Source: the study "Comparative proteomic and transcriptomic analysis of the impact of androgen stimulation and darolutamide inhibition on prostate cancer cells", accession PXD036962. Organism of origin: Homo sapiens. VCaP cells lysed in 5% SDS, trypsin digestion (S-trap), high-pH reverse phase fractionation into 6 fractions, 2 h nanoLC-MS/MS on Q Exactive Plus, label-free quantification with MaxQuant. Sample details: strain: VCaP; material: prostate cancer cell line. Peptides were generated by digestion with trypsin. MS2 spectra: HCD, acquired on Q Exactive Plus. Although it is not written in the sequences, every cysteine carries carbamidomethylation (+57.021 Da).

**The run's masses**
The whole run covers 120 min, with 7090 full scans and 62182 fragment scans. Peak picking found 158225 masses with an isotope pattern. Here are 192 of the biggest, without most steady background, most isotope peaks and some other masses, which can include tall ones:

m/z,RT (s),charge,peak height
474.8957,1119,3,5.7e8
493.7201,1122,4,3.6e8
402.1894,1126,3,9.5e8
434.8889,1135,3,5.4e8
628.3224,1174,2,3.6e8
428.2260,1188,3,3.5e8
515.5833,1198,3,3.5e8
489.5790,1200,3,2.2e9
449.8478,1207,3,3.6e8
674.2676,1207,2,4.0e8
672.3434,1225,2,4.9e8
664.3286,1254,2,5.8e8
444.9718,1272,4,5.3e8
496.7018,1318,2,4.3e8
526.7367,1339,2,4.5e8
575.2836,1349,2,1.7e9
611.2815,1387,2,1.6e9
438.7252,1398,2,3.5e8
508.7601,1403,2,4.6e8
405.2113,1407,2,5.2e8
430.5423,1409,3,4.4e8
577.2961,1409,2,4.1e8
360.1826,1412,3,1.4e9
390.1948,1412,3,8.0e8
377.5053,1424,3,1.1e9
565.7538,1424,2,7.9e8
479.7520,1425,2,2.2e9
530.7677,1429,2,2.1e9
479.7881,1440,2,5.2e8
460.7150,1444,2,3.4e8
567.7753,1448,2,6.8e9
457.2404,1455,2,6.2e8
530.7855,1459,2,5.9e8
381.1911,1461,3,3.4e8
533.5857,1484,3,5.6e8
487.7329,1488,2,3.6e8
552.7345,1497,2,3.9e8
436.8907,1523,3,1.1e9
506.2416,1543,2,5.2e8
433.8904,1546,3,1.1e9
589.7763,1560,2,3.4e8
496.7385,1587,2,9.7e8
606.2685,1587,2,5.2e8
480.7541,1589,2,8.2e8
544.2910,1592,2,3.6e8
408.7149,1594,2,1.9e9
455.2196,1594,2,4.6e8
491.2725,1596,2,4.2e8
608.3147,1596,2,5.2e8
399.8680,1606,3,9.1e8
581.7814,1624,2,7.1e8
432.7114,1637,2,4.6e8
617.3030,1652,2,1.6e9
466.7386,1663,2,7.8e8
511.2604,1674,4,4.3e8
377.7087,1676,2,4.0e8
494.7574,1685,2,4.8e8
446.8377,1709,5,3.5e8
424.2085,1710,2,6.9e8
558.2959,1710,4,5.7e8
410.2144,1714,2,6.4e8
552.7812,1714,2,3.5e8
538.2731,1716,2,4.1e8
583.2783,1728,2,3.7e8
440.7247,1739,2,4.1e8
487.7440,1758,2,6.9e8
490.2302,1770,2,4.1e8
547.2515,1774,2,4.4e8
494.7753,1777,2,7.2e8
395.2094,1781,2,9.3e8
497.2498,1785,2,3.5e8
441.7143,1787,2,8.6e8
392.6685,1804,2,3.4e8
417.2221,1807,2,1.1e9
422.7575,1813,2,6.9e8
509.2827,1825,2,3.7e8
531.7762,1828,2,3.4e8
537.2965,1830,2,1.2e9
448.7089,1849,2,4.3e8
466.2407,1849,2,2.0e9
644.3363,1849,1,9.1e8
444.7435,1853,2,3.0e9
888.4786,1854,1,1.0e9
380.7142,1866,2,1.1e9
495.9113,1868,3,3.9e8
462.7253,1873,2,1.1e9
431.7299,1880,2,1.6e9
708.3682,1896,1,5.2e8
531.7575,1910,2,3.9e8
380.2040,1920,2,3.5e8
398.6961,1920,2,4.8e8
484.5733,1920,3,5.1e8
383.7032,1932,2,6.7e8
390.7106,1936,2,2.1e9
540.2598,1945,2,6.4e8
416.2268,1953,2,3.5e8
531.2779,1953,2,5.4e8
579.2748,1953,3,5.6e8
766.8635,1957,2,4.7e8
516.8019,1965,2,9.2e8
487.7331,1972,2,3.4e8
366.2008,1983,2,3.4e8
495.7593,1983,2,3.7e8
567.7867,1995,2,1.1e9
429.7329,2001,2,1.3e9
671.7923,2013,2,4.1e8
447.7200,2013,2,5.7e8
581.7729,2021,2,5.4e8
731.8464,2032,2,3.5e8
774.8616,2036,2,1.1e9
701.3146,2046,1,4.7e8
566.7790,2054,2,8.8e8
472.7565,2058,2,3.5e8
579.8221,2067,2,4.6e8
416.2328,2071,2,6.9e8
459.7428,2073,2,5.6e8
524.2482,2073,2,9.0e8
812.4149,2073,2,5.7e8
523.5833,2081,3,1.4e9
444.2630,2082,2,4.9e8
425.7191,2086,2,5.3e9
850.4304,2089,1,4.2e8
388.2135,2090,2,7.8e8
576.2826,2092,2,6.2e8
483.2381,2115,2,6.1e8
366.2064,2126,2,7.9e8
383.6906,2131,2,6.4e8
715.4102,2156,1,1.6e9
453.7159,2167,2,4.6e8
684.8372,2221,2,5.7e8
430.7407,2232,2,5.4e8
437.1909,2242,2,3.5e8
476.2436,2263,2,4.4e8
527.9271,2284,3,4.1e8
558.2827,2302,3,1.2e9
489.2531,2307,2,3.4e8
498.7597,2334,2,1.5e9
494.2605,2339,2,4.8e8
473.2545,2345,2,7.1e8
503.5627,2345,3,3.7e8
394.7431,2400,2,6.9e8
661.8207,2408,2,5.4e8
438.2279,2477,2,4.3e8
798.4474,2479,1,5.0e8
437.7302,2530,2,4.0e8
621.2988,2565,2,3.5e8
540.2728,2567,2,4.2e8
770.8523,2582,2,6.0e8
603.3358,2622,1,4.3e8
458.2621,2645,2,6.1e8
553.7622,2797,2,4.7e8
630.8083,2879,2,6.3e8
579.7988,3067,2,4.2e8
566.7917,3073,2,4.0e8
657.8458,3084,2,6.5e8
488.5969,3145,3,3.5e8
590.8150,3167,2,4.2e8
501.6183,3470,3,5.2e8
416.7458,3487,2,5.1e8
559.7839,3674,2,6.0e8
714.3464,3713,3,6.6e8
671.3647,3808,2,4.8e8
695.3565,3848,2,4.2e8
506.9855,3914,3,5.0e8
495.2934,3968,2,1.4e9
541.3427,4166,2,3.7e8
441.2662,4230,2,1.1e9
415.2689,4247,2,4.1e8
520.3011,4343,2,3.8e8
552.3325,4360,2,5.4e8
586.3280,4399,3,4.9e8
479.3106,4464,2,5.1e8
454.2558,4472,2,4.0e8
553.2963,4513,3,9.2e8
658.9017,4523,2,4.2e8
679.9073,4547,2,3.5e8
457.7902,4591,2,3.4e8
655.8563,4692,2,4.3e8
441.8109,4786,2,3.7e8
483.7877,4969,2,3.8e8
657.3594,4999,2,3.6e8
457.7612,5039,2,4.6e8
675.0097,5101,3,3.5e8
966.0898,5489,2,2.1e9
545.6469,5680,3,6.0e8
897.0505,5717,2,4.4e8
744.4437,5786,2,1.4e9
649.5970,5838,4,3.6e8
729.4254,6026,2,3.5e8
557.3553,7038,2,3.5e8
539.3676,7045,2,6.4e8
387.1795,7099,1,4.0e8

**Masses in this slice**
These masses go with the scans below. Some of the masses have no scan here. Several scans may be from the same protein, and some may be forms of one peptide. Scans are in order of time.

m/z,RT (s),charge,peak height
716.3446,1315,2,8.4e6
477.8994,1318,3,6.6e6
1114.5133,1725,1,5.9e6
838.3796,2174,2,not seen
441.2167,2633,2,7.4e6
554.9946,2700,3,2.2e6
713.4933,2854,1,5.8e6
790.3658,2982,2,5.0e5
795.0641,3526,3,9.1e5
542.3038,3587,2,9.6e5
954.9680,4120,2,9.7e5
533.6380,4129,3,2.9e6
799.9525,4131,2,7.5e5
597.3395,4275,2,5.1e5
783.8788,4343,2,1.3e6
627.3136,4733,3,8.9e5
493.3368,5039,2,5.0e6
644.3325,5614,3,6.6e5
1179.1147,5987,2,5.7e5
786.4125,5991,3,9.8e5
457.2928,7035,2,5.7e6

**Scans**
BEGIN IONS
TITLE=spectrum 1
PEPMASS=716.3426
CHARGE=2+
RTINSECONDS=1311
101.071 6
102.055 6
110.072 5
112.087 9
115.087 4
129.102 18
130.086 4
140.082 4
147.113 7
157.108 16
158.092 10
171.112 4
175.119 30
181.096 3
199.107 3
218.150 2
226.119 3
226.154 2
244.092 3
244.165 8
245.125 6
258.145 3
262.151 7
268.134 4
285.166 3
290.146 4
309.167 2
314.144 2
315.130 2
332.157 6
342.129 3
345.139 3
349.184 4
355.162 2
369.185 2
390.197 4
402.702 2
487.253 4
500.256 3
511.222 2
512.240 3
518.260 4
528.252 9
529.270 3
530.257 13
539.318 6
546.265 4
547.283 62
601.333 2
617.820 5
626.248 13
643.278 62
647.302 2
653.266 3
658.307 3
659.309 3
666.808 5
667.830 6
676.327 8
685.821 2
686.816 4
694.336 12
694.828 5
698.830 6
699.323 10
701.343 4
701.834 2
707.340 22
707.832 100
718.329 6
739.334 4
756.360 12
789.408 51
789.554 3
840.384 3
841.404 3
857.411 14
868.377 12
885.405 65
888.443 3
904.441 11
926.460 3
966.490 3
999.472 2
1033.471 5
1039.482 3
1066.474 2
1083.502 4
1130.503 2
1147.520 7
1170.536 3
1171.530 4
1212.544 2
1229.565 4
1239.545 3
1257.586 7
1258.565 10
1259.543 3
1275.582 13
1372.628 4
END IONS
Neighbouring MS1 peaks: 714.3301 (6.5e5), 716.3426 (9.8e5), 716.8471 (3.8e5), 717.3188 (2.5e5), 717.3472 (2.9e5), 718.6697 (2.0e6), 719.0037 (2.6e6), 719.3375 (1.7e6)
Ion assignments: 175.119 y1+, 262.151 y2+, 349.184 y3+, 547.283 y5+, 676.327 y6+, 789.408 y7+, 904.441 y8+, 1033.471 y9+, 1147.520 y10+, 1275.582 y11+, 285.166 b2+, 528.252 b4+, 643.278 b5+, 756.360 b6+, 885.405 b7+, 1083.502 b9+, 1170.536 b10+, 157.108 y1-H2O+, 158.092 y1-NH3+, 245.125 y2-NH3+, 332.157 y3-NH3+, 529.270 y5-H2O+, 530.257 y5-NH3+, 658.307 y6-H2O+, 1130.503 y10-NH3+, 1258.565 y11-NH3+, 511.222 b4-NH3+, 626.248 b5-NH3+, 739.334 b6-NH3+, 868.377 b7-NH3+, 1066.474 b9-NH3+, 1239.545 b11-H2O+, 500.256 a4+, 857.411 a7+, 707.340 precursor-H2O++, 707.832 precursor-NH3++, 171.112 internal PT-CO, 181.096 internal PT-H2O, 199.107 internal PT, 244.092 internal NE, 101.071 imm(Q), 102.055 imm(E), 112.087 imm(R-NH3), 1171.530 b10+ iso1
Candidate: RQNEDIEPTSSR
Assignment confidence: very strong, 99%
Protein: WD repeat-containing protein 70 (WDR70, Q9NW82)

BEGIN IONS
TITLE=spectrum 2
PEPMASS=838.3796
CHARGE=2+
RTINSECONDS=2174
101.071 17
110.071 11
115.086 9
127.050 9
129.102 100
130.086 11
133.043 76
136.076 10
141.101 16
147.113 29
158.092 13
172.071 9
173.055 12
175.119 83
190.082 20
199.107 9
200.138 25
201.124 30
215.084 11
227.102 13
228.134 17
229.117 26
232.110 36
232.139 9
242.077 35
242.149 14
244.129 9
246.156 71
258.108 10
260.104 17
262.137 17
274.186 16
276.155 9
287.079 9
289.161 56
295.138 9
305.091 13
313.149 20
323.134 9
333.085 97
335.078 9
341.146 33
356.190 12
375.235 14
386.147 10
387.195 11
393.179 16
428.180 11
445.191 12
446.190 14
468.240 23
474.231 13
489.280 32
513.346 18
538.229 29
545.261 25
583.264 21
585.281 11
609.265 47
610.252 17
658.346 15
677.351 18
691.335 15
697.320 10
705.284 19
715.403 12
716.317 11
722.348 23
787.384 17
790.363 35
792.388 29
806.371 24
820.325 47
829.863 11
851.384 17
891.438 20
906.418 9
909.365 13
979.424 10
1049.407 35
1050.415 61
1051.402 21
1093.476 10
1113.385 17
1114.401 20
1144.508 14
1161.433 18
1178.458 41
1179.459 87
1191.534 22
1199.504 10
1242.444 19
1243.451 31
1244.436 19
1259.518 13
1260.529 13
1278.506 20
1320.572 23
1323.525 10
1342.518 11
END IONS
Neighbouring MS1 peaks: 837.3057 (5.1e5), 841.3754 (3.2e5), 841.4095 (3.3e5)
Ion assignments: 175.119 y1+, 538.229 y4+, 609.265 y5+, 722.348 y6+, 851.384 y7+, 1093.476 y9+, 1323.525 y11+, 468.240 b4+, 583.264 b5+, 697.320 b6+, 158.092 y1-NH3+, 387.195 y3-CH4SO+, 474.231 y4-CH4SO+, 545.261 y5-CH4SO+, 658.346 y6-CH4SO+, 787.384 y7-CH4SO+, 1144.508 y10-CH4SO+, 829.863 precursor-NH3++, 101.071 imm(Q)
Candidate: (pyro)-QIKDDNQEIASM(ox)ER
Assignment confidence: strong, 90%
Protein: Intraflagellar transport protein 74 homolog (IFT74, Q96LB3)

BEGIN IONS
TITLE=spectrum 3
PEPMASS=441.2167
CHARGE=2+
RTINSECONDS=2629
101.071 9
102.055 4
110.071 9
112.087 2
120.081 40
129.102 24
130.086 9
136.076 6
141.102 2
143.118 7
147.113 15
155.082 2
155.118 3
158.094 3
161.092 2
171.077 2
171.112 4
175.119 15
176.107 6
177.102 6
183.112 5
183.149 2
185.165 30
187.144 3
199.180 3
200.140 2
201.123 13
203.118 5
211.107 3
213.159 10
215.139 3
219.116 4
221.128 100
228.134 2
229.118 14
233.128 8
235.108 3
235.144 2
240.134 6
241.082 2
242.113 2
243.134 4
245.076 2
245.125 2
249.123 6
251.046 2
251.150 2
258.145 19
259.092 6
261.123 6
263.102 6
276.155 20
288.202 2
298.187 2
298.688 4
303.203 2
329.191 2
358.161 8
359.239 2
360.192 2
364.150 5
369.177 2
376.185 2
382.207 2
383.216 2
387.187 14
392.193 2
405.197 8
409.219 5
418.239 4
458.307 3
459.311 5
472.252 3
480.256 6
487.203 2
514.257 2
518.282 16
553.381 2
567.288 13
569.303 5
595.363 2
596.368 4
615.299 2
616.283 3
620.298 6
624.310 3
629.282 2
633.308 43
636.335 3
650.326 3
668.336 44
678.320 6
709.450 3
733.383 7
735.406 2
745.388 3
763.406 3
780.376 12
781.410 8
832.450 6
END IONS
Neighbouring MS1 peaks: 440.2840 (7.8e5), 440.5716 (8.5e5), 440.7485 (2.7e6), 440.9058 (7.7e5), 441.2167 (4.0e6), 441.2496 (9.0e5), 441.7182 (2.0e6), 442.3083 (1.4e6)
Ion assignments: 147.113 y1+, 276.155 y2+, 405.197 y3+, 518.282 y4+, 633.308 y5+, 780.376 y6+, 249.123 b2+, 364.150 b3+, 129.102 y1-H2O+, 130.086 y1-NH3+, 258.145 y2-H2O+, 387.187 y3-H2O+, 615.299 y5-H2O+, 616.283 y5-NH3+, 221.128 a2+, 201.123 internal DL-CO, 215.139 internal LE-CO, 229.118 internal DL, 235.108 internal FD-CO, 241.082 internal EE-H2O, 243.134 internal LE, 259.092 internal EE, 263.102 internal FD, 358.161 internal DLE, 376.185 internal FDL, 487.203 internal DLEE, 102.055 imm(E), 120.081 imm(F)
Candidate: TFDLEEK
Assignment confidence: strong, 90%
Lower-ranked matches: TFDIEEK - very weak, 10%
Protein: Lysine-specific demethylase 2A (KDM2A, Q9Y2K7) (or a close relative)
Another precursor seems to contribute: VLTSAFSR [z=2] - 175.119 y1+, 213.159 b2+, 409.219 y3+, 480.256 y4+, 567.288 y5+, 668.336 y6+

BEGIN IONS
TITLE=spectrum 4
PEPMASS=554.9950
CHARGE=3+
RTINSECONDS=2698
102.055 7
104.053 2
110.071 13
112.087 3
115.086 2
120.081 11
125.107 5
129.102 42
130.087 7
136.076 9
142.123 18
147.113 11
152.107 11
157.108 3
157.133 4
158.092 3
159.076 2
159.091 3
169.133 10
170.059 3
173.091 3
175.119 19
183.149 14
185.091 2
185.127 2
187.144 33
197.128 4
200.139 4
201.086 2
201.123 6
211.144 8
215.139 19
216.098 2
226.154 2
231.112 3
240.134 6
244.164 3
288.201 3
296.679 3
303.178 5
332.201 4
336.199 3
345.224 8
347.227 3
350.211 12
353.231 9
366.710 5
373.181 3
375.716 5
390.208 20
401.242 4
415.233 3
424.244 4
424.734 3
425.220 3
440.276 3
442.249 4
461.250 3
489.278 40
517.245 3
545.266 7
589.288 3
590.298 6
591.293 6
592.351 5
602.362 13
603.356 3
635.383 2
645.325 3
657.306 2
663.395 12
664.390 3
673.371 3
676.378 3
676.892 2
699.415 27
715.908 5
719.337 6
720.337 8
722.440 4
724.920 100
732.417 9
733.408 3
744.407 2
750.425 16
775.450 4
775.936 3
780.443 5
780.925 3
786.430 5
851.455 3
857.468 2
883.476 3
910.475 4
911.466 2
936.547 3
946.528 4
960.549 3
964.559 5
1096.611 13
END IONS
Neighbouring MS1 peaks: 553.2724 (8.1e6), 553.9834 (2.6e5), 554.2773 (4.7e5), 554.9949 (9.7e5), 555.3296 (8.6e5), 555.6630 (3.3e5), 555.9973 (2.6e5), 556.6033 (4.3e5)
Ion assignments: 175.119 y1+, 303.178 y3+, 390.208 y4+, 489.278 y5+, 602.362 y6+, 699.415 y7+, 350.211 y7++, 1096.611 y12+, 724.920 y15++, 775.450 y16++, 215.139 b2+, 964.559 b10+, 157.108 y1-H2O+, 158.092 y1-NH3+, 373.181 y4-NH3+, 715.908 y15-H2O++, 197.128 b2-H2O+, 187.144 a2+, 159.076 internal AS, 183.149 internal PI-CO, 185.091 internal SP, 211.144 internal PI, 216.098 internal SGA, 240.134 internal PAA, 353.231 internal PVR, 112.087 imm(R-NH3)
Candidate: LTPVRPAAASPIVSGAR
Assignment confidence: very strong, 99%
Protein: Lysine-specific demethylase 2A (KDM2A, Q9Y2K7)

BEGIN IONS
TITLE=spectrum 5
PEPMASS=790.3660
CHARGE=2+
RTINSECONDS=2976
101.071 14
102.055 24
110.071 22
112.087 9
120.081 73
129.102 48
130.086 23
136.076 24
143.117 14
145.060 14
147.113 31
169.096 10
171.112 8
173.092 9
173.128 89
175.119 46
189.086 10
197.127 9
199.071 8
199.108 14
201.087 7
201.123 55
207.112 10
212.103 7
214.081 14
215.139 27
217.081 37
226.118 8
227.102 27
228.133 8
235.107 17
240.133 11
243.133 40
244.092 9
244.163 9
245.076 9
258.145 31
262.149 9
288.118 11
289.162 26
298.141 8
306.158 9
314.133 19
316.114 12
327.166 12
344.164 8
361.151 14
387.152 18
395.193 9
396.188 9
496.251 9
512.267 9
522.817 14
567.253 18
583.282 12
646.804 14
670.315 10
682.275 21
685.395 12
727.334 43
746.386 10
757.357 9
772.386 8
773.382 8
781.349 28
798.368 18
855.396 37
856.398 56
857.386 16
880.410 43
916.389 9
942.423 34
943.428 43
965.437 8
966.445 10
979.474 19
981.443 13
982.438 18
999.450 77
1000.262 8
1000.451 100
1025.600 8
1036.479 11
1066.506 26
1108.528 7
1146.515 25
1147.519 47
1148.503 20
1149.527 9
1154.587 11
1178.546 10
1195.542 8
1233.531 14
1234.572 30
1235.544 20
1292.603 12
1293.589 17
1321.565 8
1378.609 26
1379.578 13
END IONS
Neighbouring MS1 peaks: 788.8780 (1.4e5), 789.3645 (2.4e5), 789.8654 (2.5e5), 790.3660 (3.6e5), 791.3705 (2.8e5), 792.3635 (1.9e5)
Ion assignments: 175.119 y1+, 289.162 y2+, 567.253 y4+, 682.275 y5+, 781.349 y6+, 880.410 y7+, 979.474 y8+, 1066.506 y9+, 1195.542 y10+, 1292.603 y11+, 646.804 y11++, 217.081 b2+, 288.118 b3+, 1178.546 y10-NH3+, 199.071 b2-H2O+, 189.086 a2+, 102.055 imm(E), 112.087 imm(R-NH3), 136.076 imm(Y)
Candidate: SEAPESVVVDYN(deam)NR
Assignment confidence: weak, 60%
Lower-ranked matches: SEAPESVVVDYNN(deam)R - very weak, 35%
Protein: Zinc finger and BTB domain-containing protein 10 (ZBTB10, Q96DT7)

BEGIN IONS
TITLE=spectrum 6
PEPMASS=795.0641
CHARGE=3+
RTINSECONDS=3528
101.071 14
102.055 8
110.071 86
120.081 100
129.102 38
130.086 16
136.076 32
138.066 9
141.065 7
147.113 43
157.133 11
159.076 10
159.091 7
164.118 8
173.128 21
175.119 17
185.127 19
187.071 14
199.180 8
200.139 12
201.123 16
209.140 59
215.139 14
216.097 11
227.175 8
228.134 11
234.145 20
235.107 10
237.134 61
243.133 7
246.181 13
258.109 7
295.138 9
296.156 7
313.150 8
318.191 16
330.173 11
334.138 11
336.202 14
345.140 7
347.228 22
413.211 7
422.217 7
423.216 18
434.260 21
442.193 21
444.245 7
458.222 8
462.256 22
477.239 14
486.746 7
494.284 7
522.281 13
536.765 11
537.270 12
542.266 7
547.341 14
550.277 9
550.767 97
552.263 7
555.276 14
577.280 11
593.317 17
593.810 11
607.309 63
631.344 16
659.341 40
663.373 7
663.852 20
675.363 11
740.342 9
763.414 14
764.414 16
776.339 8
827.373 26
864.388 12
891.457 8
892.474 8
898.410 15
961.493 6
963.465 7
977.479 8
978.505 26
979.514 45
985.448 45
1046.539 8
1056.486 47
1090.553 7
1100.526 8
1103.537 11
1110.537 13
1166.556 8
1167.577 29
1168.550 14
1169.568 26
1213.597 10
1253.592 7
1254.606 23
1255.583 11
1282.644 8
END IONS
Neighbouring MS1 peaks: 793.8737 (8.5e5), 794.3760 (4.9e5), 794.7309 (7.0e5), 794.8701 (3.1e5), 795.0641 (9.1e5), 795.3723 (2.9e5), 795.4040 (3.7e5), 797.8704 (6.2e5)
Ion assignments: no ion series assigned
Candidate: unidentified

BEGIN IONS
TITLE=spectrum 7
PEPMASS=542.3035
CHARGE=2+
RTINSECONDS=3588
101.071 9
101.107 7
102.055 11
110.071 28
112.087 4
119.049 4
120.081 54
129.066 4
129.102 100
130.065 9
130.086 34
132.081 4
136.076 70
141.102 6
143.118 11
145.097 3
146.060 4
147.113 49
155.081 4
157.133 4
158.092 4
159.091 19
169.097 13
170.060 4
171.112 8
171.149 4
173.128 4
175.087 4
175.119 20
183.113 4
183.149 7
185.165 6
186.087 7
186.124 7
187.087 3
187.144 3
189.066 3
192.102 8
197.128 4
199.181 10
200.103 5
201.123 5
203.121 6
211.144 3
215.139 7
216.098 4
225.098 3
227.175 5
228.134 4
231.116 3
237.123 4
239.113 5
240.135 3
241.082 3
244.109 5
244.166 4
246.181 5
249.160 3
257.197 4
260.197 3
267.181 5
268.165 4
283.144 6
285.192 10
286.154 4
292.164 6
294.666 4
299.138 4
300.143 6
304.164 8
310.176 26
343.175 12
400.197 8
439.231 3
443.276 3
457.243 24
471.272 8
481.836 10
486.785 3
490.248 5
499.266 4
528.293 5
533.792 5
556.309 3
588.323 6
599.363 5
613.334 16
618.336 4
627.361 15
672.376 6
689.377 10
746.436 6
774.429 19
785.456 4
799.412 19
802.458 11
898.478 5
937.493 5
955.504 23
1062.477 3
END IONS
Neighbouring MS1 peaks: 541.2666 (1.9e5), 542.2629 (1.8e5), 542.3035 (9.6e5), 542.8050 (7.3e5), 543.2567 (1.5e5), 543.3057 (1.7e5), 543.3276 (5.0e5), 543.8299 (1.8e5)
Ion assignments: 147.113 y1+, 310.176 y2+, 457.243 y3+, 556.309 y4+, 613.334 y5+, 799.412 y6+, 898.478 y7+, 955.504 y8+, 186.124 b2+, 285.192 b3+, 471.272 b4+, 528.293 b5+, 627.361 b6+, 774.429 b7+, 937.493 b8+, 129.102 y1-H2O+, 130.086 y1-NH3+, 292.164 y2-H2O+, 439.231 y3-H2O+, 169.097 b2-NH3+, 267.181 b3-H2O+, 268.165 b3-NH3+, 101.107 a1+, 257.197 a3+, 443.276 a4+, 599.363 a6+, 746.436 a7+, 533.792 precursor-NH3++, 244.109 internal WG, 286.154 internal VW, 304.164 internal GVF, 343.175 internal GVW, 400.197 internal GVWG, 120.081 imm(F), 136.076 imm(Y), 159.091 imm(W)
Candidate: KGVWGVFYK
Assignment confidence: very strong, 99%
Protein: Protein kish-B (TMEM167B, Q9NRX6)

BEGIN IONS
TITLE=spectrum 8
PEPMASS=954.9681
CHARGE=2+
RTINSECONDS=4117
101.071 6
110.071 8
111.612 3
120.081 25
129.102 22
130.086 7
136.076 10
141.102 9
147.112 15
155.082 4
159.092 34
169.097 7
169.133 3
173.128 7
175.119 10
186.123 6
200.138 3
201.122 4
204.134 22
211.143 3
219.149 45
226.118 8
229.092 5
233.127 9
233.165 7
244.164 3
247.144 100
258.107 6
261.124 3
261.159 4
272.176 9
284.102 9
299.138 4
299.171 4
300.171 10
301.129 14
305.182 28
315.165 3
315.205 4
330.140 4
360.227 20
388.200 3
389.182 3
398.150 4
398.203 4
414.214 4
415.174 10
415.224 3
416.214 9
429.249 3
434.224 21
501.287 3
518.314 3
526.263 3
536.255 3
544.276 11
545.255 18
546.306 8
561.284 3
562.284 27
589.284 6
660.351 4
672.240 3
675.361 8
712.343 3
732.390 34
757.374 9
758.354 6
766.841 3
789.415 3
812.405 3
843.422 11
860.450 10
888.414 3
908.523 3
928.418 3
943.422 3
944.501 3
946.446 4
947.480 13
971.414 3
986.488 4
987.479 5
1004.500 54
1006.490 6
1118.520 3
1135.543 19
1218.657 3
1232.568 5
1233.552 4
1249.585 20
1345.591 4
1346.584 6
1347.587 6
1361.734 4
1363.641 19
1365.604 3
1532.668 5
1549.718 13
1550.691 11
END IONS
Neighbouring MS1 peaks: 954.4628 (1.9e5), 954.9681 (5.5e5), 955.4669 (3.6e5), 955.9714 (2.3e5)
Ion assignments: 147.112 y1+, 204.134 y2+, 305.182 y3+, 434.224 y4+, 562.284 y5+, 675.361 y6+, 732.390 y7+, 860.450 y8+, 947.480 y9+, 1004.500 y10+, 1135.543 y11+, 1249.585 y12+, 1363.641 y13+, 1549.718 y14+, 247.144 b2+, 360.227 b3+, 546.306 b4+, 660.351 b5+, 129.102 y1-H2O+, 130.086 y1-NH3+, 186.123 y2-H2O+, 416.214 y4-H2O+, 544.276 y5-H2O+, 545.255 y5-NH3+, 843.422 y8-NH3+, 986.488 y10-H2O+, 987.479 y10-NH3+, 1118.520 y11-NH3+, 1232.568 y12-NH3+, 1532.668 y14-NH3+, 766.841 y14-NH3++, 757.374 b6-NH3+, 888.414 b7-NH3+, 219.149 a2+, 518.314 a4+, 946.446 precursor-NH3++, 229.092 internal NN, 233.165 internal FI-CO, 258.107 internal QE, 261.159 internal FI, 272.176 internal IW-CO, 299.171 internal QGI, 300.171 internal IW, 301.129 internal WN, 330.140 internal GSQG, 414.214 internal IWN, 415.174 internal WNN, 561.284 internal FIWN, 101.071 imm(Q), 120.081 imm(F), 159.092 imm(W)
Candidate: VFIWNNMGSQGIQETGK
Assignment confidence: very strong, 99%
Protein: Zinc finger and BTB domain-containing protein 10 (ZBTB10, Q96DT7)

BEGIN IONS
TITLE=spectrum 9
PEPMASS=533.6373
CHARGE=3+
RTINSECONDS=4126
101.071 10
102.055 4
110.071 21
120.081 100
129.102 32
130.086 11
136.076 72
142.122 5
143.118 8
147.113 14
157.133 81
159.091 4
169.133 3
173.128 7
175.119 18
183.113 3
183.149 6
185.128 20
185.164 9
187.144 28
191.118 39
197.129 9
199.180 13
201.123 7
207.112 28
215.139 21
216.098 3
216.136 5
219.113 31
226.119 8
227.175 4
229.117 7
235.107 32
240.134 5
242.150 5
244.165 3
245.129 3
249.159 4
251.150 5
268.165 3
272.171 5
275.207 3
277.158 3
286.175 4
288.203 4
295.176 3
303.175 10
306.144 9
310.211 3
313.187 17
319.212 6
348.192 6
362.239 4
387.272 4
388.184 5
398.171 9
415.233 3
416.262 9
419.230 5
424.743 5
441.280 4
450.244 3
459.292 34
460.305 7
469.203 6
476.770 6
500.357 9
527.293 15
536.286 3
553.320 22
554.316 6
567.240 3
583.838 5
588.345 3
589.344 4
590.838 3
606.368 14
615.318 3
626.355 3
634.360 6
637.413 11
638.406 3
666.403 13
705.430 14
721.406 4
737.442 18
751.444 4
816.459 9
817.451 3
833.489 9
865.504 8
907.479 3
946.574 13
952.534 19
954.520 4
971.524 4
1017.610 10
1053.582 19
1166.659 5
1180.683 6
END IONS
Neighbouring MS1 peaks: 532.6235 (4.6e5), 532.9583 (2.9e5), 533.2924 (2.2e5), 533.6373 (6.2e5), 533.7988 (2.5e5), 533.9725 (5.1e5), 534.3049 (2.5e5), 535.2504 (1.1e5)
Ion assignments: 175.119 y1+, 303.175 y2+, 416.262 y3+, 553.320 y4+, 666.403 y5+, 737.442 y6+, 865.504 y7+, 952.534 y8+, 476.770 y8++, 1053.582 y9+, 527.293 y9++, 1166.659 y10+, 583.838 y10++, 634.360 y11++, 219.113 b2+, 424.743 y7-NH3++, 415.233 b4-H2O+, 191.118 a2+, 268.165 internal ALT-H2O, 286.175 internal ALT, 313.187 internal QAL, 388.184 internal TSQA, 450.244 internal QALH, 101.071 imm(Q), 110.071 imm(H), 120.081 imm(F)
Candidate: FALTLTSQALHIQR
Assignment confidence: very strong, 99%
Protein: Sphingosine kinase 2 (SPHK2, Q9NRA0)
Another precursor seems to contribute: AIYAYALQVFPSKK [z=3] - 147.113 y1+, 185.128 b2+, 275.207 y2+, 348.192 b3+, 362.239 y3+, 419.230 b4+, 459.292 y4+, 705.430 y6+, 833.489 y7+, 946.574 y8+, 1017.610 y9+

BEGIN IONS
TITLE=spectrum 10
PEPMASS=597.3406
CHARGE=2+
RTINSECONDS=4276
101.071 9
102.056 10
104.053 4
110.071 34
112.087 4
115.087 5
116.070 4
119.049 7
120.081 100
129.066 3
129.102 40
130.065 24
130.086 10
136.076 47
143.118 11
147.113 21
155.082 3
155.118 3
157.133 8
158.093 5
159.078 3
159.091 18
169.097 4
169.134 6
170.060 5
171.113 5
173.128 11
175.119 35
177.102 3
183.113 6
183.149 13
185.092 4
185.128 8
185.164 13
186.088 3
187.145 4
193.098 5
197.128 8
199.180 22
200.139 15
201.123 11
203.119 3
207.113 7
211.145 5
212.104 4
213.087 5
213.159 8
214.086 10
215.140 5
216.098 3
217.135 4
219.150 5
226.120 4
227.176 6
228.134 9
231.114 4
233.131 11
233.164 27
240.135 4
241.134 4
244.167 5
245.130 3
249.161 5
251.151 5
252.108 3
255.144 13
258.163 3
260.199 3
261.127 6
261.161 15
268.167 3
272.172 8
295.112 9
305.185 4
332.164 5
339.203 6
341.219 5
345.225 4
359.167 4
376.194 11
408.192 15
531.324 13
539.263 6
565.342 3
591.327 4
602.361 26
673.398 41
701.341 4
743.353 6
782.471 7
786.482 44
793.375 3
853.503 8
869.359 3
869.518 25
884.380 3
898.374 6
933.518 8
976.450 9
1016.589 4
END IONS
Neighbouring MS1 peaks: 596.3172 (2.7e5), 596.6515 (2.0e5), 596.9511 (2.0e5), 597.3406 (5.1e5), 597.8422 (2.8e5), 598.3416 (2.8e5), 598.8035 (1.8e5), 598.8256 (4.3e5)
Ion assignments: 175.119 y1+, 345.225 y3+, 531.324 y5+, 602.361 y6+, 673.398 y7+, 786.482 y8+, 933.518 y9+, 261.161 b2+, 408.192 b3+, 158.093 y1-NH3+, 869.518 y9-CH4SO+, 1016.589 y10-CH4SO+, 233.164 a2+, 565.342 precursor-CH4SO++, 332.164 internal M(ox)LA, 104.053 imm(M), 112.087 imm(R-NH3), 120.081 imm(F)
Candidate: IFM(ox)LAASVGIR
Assignment confidence: very strong, 99%
Protein: Zinc finger and BTB domain-containing protein 10 (ZBTB10, Q96DT7)

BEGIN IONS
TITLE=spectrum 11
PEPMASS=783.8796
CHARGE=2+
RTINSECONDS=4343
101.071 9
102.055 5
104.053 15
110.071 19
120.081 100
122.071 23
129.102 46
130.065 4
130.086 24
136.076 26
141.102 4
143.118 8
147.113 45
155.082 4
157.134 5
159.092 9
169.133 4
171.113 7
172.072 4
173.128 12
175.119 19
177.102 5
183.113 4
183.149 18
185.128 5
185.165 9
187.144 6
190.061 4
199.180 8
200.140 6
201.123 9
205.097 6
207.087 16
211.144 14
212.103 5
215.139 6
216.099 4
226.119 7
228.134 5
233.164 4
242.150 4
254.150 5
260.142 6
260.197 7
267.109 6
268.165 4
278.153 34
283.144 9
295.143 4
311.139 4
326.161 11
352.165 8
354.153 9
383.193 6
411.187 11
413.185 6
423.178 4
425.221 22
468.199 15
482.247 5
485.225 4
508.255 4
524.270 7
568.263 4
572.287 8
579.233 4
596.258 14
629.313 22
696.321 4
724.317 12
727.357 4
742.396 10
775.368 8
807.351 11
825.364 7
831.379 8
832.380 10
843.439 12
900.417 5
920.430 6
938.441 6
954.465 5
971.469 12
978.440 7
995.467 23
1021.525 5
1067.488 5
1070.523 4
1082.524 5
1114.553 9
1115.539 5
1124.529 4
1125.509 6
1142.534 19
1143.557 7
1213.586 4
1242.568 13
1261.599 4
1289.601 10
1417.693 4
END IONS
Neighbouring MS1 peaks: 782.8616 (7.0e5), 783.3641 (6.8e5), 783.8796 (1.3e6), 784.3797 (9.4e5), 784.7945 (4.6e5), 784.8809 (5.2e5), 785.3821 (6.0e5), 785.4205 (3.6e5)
Ion assignments: 147.113 y1+, 278.153 y2+, 425.221 y3+, 1142.534 b11+, 1289.601 b12+, 129.102 y1-H2O+, 130.086 y1-NH3+, 260.142 y2-H2O+, 1124.529 b11-H2O+, 1125.509 b11-NH3+, 1261.599 a12+, 775.368 precursor-NH3++, 242.150 internal LGA, 102.055 imm(E), 104.053 imm(M), 120.081 imm(F)
Candidate: KEDLGAGNLEDFMK
Assignment confidence: weak, 60%
Protein: GTPase IMAP family member 8 (GIMAP8, Q8ND71), if the peptide is right

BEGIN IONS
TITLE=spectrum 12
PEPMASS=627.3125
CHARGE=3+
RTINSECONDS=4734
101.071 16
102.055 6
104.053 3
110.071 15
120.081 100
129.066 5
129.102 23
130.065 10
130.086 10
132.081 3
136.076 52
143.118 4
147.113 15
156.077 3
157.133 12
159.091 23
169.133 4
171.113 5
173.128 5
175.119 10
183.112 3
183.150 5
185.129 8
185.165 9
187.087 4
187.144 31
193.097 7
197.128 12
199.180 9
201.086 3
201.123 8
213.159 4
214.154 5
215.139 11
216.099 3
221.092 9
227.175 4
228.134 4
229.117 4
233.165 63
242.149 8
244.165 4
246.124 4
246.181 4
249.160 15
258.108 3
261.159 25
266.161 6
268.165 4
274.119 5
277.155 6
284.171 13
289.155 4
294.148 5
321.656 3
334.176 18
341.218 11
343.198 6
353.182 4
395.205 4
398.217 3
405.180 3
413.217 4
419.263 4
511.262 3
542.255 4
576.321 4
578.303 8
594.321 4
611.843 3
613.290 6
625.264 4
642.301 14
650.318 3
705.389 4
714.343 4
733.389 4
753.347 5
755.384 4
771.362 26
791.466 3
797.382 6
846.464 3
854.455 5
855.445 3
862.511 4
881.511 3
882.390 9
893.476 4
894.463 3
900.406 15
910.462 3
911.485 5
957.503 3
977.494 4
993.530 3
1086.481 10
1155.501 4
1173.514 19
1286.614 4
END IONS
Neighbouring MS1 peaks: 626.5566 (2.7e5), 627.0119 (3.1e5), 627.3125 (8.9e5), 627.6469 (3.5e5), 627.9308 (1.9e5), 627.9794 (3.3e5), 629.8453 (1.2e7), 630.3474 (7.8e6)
Ion assignments: 147.113 y1+, 284.171 y2+, 413.217 y3+, 542.255 y4+, 613.290 y5+, 714.343 y6+, 771.362 y7+, 900.406 y8+, 1086.481 y9+, 1173.514 y10+, 261.159 b2+, 594.321 b5+, 129.102 y1-H2O+, 130.086 y1-NH3+, 266.161 y2-H2O+, 395.205 y3-H2O+, 753.347 y7-H2O+, 882.390 y8-H2O+, 1155.501 y10-H2O+, 576.321 b5-H2O+, 233.165 a2+, 143.118 internal LG-CO, 171.113 internal LG, 173.128 internal LS-CO, 183.112 internal LS-H2O, 193.097 internal GY-CO, 199.180 internal LL-CO, 201.086 internal AE, 201.123 internal LS, 221.092 internal GY, 227.175 internal LL, 246.124 internal SW-CO, 249.160 internal YL-CO, 274.119 internal SW, 277.155 internal YL, 334.176 internal LGY, 102.055 imm(E), 110.071 imm(H), 120.081 imm(F), 136.076 imm(Y), 159.091 imm(W)
Candidate: FLLGYLSWEGTAEEHK
Assignment confidence: very strong, 99%
Protein: TBC1 domain family member 17 (TBC1D17, Q9HA65)

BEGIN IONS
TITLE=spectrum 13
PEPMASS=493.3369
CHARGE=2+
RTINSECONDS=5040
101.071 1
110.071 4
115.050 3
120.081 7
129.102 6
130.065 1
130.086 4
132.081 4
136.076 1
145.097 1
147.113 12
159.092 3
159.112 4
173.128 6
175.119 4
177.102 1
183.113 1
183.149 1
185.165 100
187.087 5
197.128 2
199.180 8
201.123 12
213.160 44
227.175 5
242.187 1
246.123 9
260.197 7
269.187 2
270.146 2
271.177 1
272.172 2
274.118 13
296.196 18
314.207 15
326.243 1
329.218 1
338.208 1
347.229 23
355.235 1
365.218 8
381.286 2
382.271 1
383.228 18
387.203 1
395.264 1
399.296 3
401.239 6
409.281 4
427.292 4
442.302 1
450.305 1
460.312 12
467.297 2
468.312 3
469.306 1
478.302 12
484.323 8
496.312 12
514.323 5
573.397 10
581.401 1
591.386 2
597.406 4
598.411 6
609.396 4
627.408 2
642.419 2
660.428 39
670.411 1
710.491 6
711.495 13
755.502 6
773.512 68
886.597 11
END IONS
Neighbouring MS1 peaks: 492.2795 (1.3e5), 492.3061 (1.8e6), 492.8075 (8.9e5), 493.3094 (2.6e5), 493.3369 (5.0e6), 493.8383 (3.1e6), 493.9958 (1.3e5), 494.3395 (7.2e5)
Ion assignments: 147.113 y1+, 260.197 y2+, 347.229 y3+, 460.312 y4+, 573.397 y5+, 660.428 y6+, 773.512 y7+, 886.597 y8+, 213.160 b2+, 326.243 b3+, 129.102 y1-H2O+, 130.086 y1-NH3+, 242.187 y2-H2O+, 329.218 y3-H2O+, 442.302 y4-H2O+, 642.419 y6-H2O+, 755.502 y7-H2O+, 395.264 b4-H2O+, 185.165 a2+, 173.128 internal LS-CO, 183.113 internal LS-H2O, 199.180 internal LL-CO, 201.123 internal LS, 227.175 internal LL, 296.196 internal LLS-H2O, 314.207 internal LLS, 401.239 internal SLLS, 427.292 internal LLSL
Candidate: VLLSLLSIK
Assignment confidence: very strong, 99%
Protein: DDB1- and CUL4-associated factor 1 (DCAF1, Q9Y4B6)

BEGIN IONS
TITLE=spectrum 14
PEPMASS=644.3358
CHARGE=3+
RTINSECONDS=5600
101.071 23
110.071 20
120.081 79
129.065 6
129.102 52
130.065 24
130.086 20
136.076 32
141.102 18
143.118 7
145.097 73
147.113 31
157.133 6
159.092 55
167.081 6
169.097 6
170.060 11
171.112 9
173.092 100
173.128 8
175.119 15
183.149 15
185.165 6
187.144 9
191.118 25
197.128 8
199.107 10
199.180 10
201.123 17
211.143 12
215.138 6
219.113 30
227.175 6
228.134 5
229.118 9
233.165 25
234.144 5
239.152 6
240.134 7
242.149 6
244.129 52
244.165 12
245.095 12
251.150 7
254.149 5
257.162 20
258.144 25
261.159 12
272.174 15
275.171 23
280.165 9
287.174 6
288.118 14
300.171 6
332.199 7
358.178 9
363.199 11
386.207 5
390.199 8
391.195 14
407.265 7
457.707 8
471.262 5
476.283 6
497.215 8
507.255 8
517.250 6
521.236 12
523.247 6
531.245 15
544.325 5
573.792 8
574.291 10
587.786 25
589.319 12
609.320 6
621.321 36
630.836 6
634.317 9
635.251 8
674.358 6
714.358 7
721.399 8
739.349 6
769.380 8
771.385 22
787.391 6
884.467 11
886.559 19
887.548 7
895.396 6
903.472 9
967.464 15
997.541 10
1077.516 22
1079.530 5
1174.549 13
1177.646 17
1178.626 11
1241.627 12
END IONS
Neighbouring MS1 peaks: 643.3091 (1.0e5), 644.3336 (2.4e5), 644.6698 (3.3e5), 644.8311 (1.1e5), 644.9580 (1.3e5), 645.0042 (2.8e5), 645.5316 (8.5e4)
Ion assignments: 147.113 y1+, 275.171 y2+, 390.199 y3+, 521.236 y4+, 634.317 y5+, 771.385 y6+, 884.467 y7+, 997.541 y8+, 1241.627 y10+, 621.321 y10++, 714.358 y11++, 173.092 b2+, 244.129 b3+, 391.195 b4+, 129.102 y1-H2O+, 130.086 y1-NH3+, 257.162 y2-H2O+, 258.144 y2-NH3+, 589.319 y10-CH4SO++, 145.097 a2+, 363.199 a4+, 191.118 internal AF-CO, 199.180 internal LI-CO, 219.113 internal AF, 227.175 internal LI, 233.165 internal FI-CO, 245.095 internal PM(ox), 251.150 internal IH, 261.159 internal FI, 272.174 internal IW-CO, 300.171 internal IW, 332.199 internal AFI, 358.178 internal PM(ox)L, 471.262 internal PM(ox)LI, 497.215 internal HIMD, 101.071 imm(Q), 110.071 imm(H), 120.081 imm(F), 159.092 imm(W)
Candidate: TAAFIWPM(ox)LIHIMDQK
Assignment confidence: very strong, 99%
Protein: ATP-dependent RNA helicase DDX42 (DDX42, Q86XP3)

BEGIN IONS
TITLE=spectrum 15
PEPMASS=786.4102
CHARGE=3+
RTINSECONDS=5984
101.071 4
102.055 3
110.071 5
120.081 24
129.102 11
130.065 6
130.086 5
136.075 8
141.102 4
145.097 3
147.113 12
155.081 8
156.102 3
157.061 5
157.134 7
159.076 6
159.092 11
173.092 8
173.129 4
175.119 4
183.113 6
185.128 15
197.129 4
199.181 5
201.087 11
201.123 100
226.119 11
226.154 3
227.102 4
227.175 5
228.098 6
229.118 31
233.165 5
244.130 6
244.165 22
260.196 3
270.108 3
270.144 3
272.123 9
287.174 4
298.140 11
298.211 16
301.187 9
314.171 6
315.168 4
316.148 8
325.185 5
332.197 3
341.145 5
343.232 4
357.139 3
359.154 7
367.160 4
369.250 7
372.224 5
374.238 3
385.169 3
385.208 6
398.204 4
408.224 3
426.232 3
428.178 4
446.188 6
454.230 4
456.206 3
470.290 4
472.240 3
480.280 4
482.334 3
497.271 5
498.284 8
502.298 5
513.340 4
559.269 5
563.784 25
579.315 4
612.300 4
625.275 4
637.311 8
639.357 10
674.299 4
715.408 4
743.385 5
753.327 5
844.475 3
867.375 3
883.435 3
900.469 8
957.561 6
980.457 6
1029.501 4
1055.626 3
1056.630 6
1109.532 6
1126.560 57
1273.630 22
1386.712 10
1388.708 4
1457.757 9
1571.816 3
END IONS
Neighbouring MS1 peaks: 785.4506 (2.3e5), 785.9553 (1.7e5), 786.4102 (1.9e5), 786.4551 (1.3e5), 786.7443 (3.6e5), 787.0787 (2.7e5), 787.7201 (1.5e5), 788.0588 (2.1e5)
Ion assignments: 147.113 y1+, 260.196 y2+, 374.238 y3+, 502.298 y4+, 639.357 y5+, 1029.501 y8+, 1126.560 y9+, 563.784 y9++, 1273.630 y10+, 1386.712 y11+, 229.118 b2+, 316.148 b3+, 674.299 b7+, 900.469 b9+, 1457.757 b14+, 129.102 y1-H2O+, 130.086 y1-NH3+, 883.435 y7-NH3+, 1109.532 y9-NH3+, 298.140 b3-H2O+, 385.169 b4-H2O+, 456.206 b5-H2O+, 201.123 a2+, 157.134 internal AI-CO, 159.076 internal SA, 185.128 internal AI, 199.181 internal IL-CO, 201.087 internal AE, 227.102 internal PE, 227.175 internal IL, 272.123 internal AEA, 298.211 internal AIL, 314.171 internal EAI, 332.197 internal ALF, 341.145 internal PEN, 359.154 internal SAEA, 369.250 internal AILA, 385.208 internal AEAI, 625.275 internal PENFH, 753.327 internal PENFHQ, 101.071 imm(Q), 102.055 imm(E), 110.071 imm(H), 120.081 imm(F)
Candidate: DLSSAEAILALFPENFHQNLK
Assignment confidence: very strong, 99%
Protein: COMM domain-containing protein 9 (COMMD9, Q9P000)
Another precursor seems to contribute: ATAATVVLQAMGLVPK [z=2] - 173.092 b2+, 244.130 b3+, 244.165 y2+, 315.168 b4+, 343.232 y3+, 513.340 y5+, 1055.626 y10+

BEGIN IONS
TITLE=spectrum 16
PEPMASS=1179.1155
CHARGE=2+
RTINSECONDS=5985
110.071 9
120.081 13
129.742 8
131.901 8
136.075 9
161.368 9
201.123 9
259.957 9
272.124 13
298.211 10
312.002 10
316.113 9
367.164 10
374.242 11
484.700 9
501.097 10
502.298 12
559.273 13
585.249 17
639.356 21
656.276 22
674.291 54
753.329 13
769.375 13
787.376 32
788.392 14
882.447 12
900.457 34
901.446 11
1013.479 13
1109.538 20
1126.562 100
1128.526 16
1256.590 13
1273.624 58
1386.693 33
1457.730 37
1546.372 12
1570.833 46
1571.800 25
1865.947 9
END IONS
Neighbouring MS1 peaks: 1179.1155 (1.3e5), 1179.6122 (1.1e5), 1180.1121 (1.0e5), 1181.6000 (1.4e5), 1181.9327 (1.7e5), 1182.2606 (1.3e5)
Same neutral mass as scan 15, in a different charge state and at about the same time. Recurring here: scan 15's b9+, b14+, y3+, y4+, y5+, y9+, y10+ and y11+.
Ion assignments: 374.242 y3+, 502.298 y4+, 639.356 y5+, 1126.562 y9+, 1273.624 y10+, 1386.693 y11+, 1570.833 y13+, 674.291 b7+, 787.376 b8+, 900.457 b9+, 1457.730 b14+, 1571.800 b15+, 1109.538 y9-NH3+, 1256.590 y10-NH3+, 585.249 b6-H2O+, 656.276 b7-H2O+, 769.375 b8-H2O+, 882.447 b9-H2O+, 201.123 a2+, 272.124 internal AEA, 298.211 internal AIL, 753.329 internal PENFHQ, 110.071 imm(H), 120.081 imm(F)
Candidate: DLSSAEAILALFPENFHQNLK
Assignment confidence: very strong, 99%
Protein: COMM domain-containing protein 9 (COMMD9, Q9P000)

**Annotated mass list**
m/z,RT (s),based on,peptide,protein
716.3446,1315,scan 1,RQNEDIEPTSSR,WDR70
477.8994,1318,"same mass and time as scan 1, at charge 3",RQNEDIEPTSSR,WDR70
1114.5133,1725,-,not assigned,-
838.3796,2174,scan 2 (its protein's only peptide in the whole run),(pyro)-QIKDDNQEIASM(ox)ER,IFT74 (rests on one peptide)
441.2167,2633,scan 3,TFDLEEK,KDM2A (or a close relative)
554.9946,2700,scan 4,LTPVRPAAASPIVSGAR,KDM2A
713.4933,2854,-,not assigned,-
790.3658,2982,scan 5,SEAPESVVVDYN(deam)NR (site uncertain),ZBTB10
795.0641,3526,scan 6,not assigned,-
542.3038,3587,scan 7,KGVWGVFYK,TMEM167B
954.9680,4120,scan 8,VFIWNNMGSQGIQETGK,ZBTB10
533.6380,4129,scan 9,FALTLTSQALHIQR,SPHK2
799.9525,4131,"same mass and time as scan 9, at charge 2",FALTLTSQALHIQR,SPHK2
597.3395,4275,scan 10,IFM(ox)LAASVGIR,ZBTB10
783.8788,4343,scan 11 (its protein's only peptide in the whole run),KEDLGAGNLEDFMK (uncertain),"GIMAP8, if the peptide is right (rests on one peptide)"
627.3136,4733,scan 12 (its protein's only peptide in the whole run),FLLGYLSWEGTAEEHK,TBC1D17 (rests on one peptide)
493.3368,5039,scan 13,VLLSLLSIK,DCAF1
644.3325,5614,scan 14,TAAFIWPM(ox)LIHIMDQK,DDX42
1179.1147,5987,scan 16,DLSSAEAILALFPENFHQNLK,COMMD9
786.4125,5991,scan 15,DLSSAEAILALFPENFHQNLK,COMMD9
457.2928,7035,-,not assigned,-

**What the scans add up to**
- Scans 3 and 4: 2 peptides of Lysine-specific demethylase 2A (KDM2A, Q9Y2K7). These scans cover residues 37-43 and 549-565 of its 1162 residues. 1 of the peptides could also come from a close relative.
- Scans 5, 8 and 10: 3 peptides of Zinc finger and BTB domain-containing protein 10 (ZBTB10, Q96DT7). These scans cover residues 469-482, 557-573 and 786-796 of its 871 residues.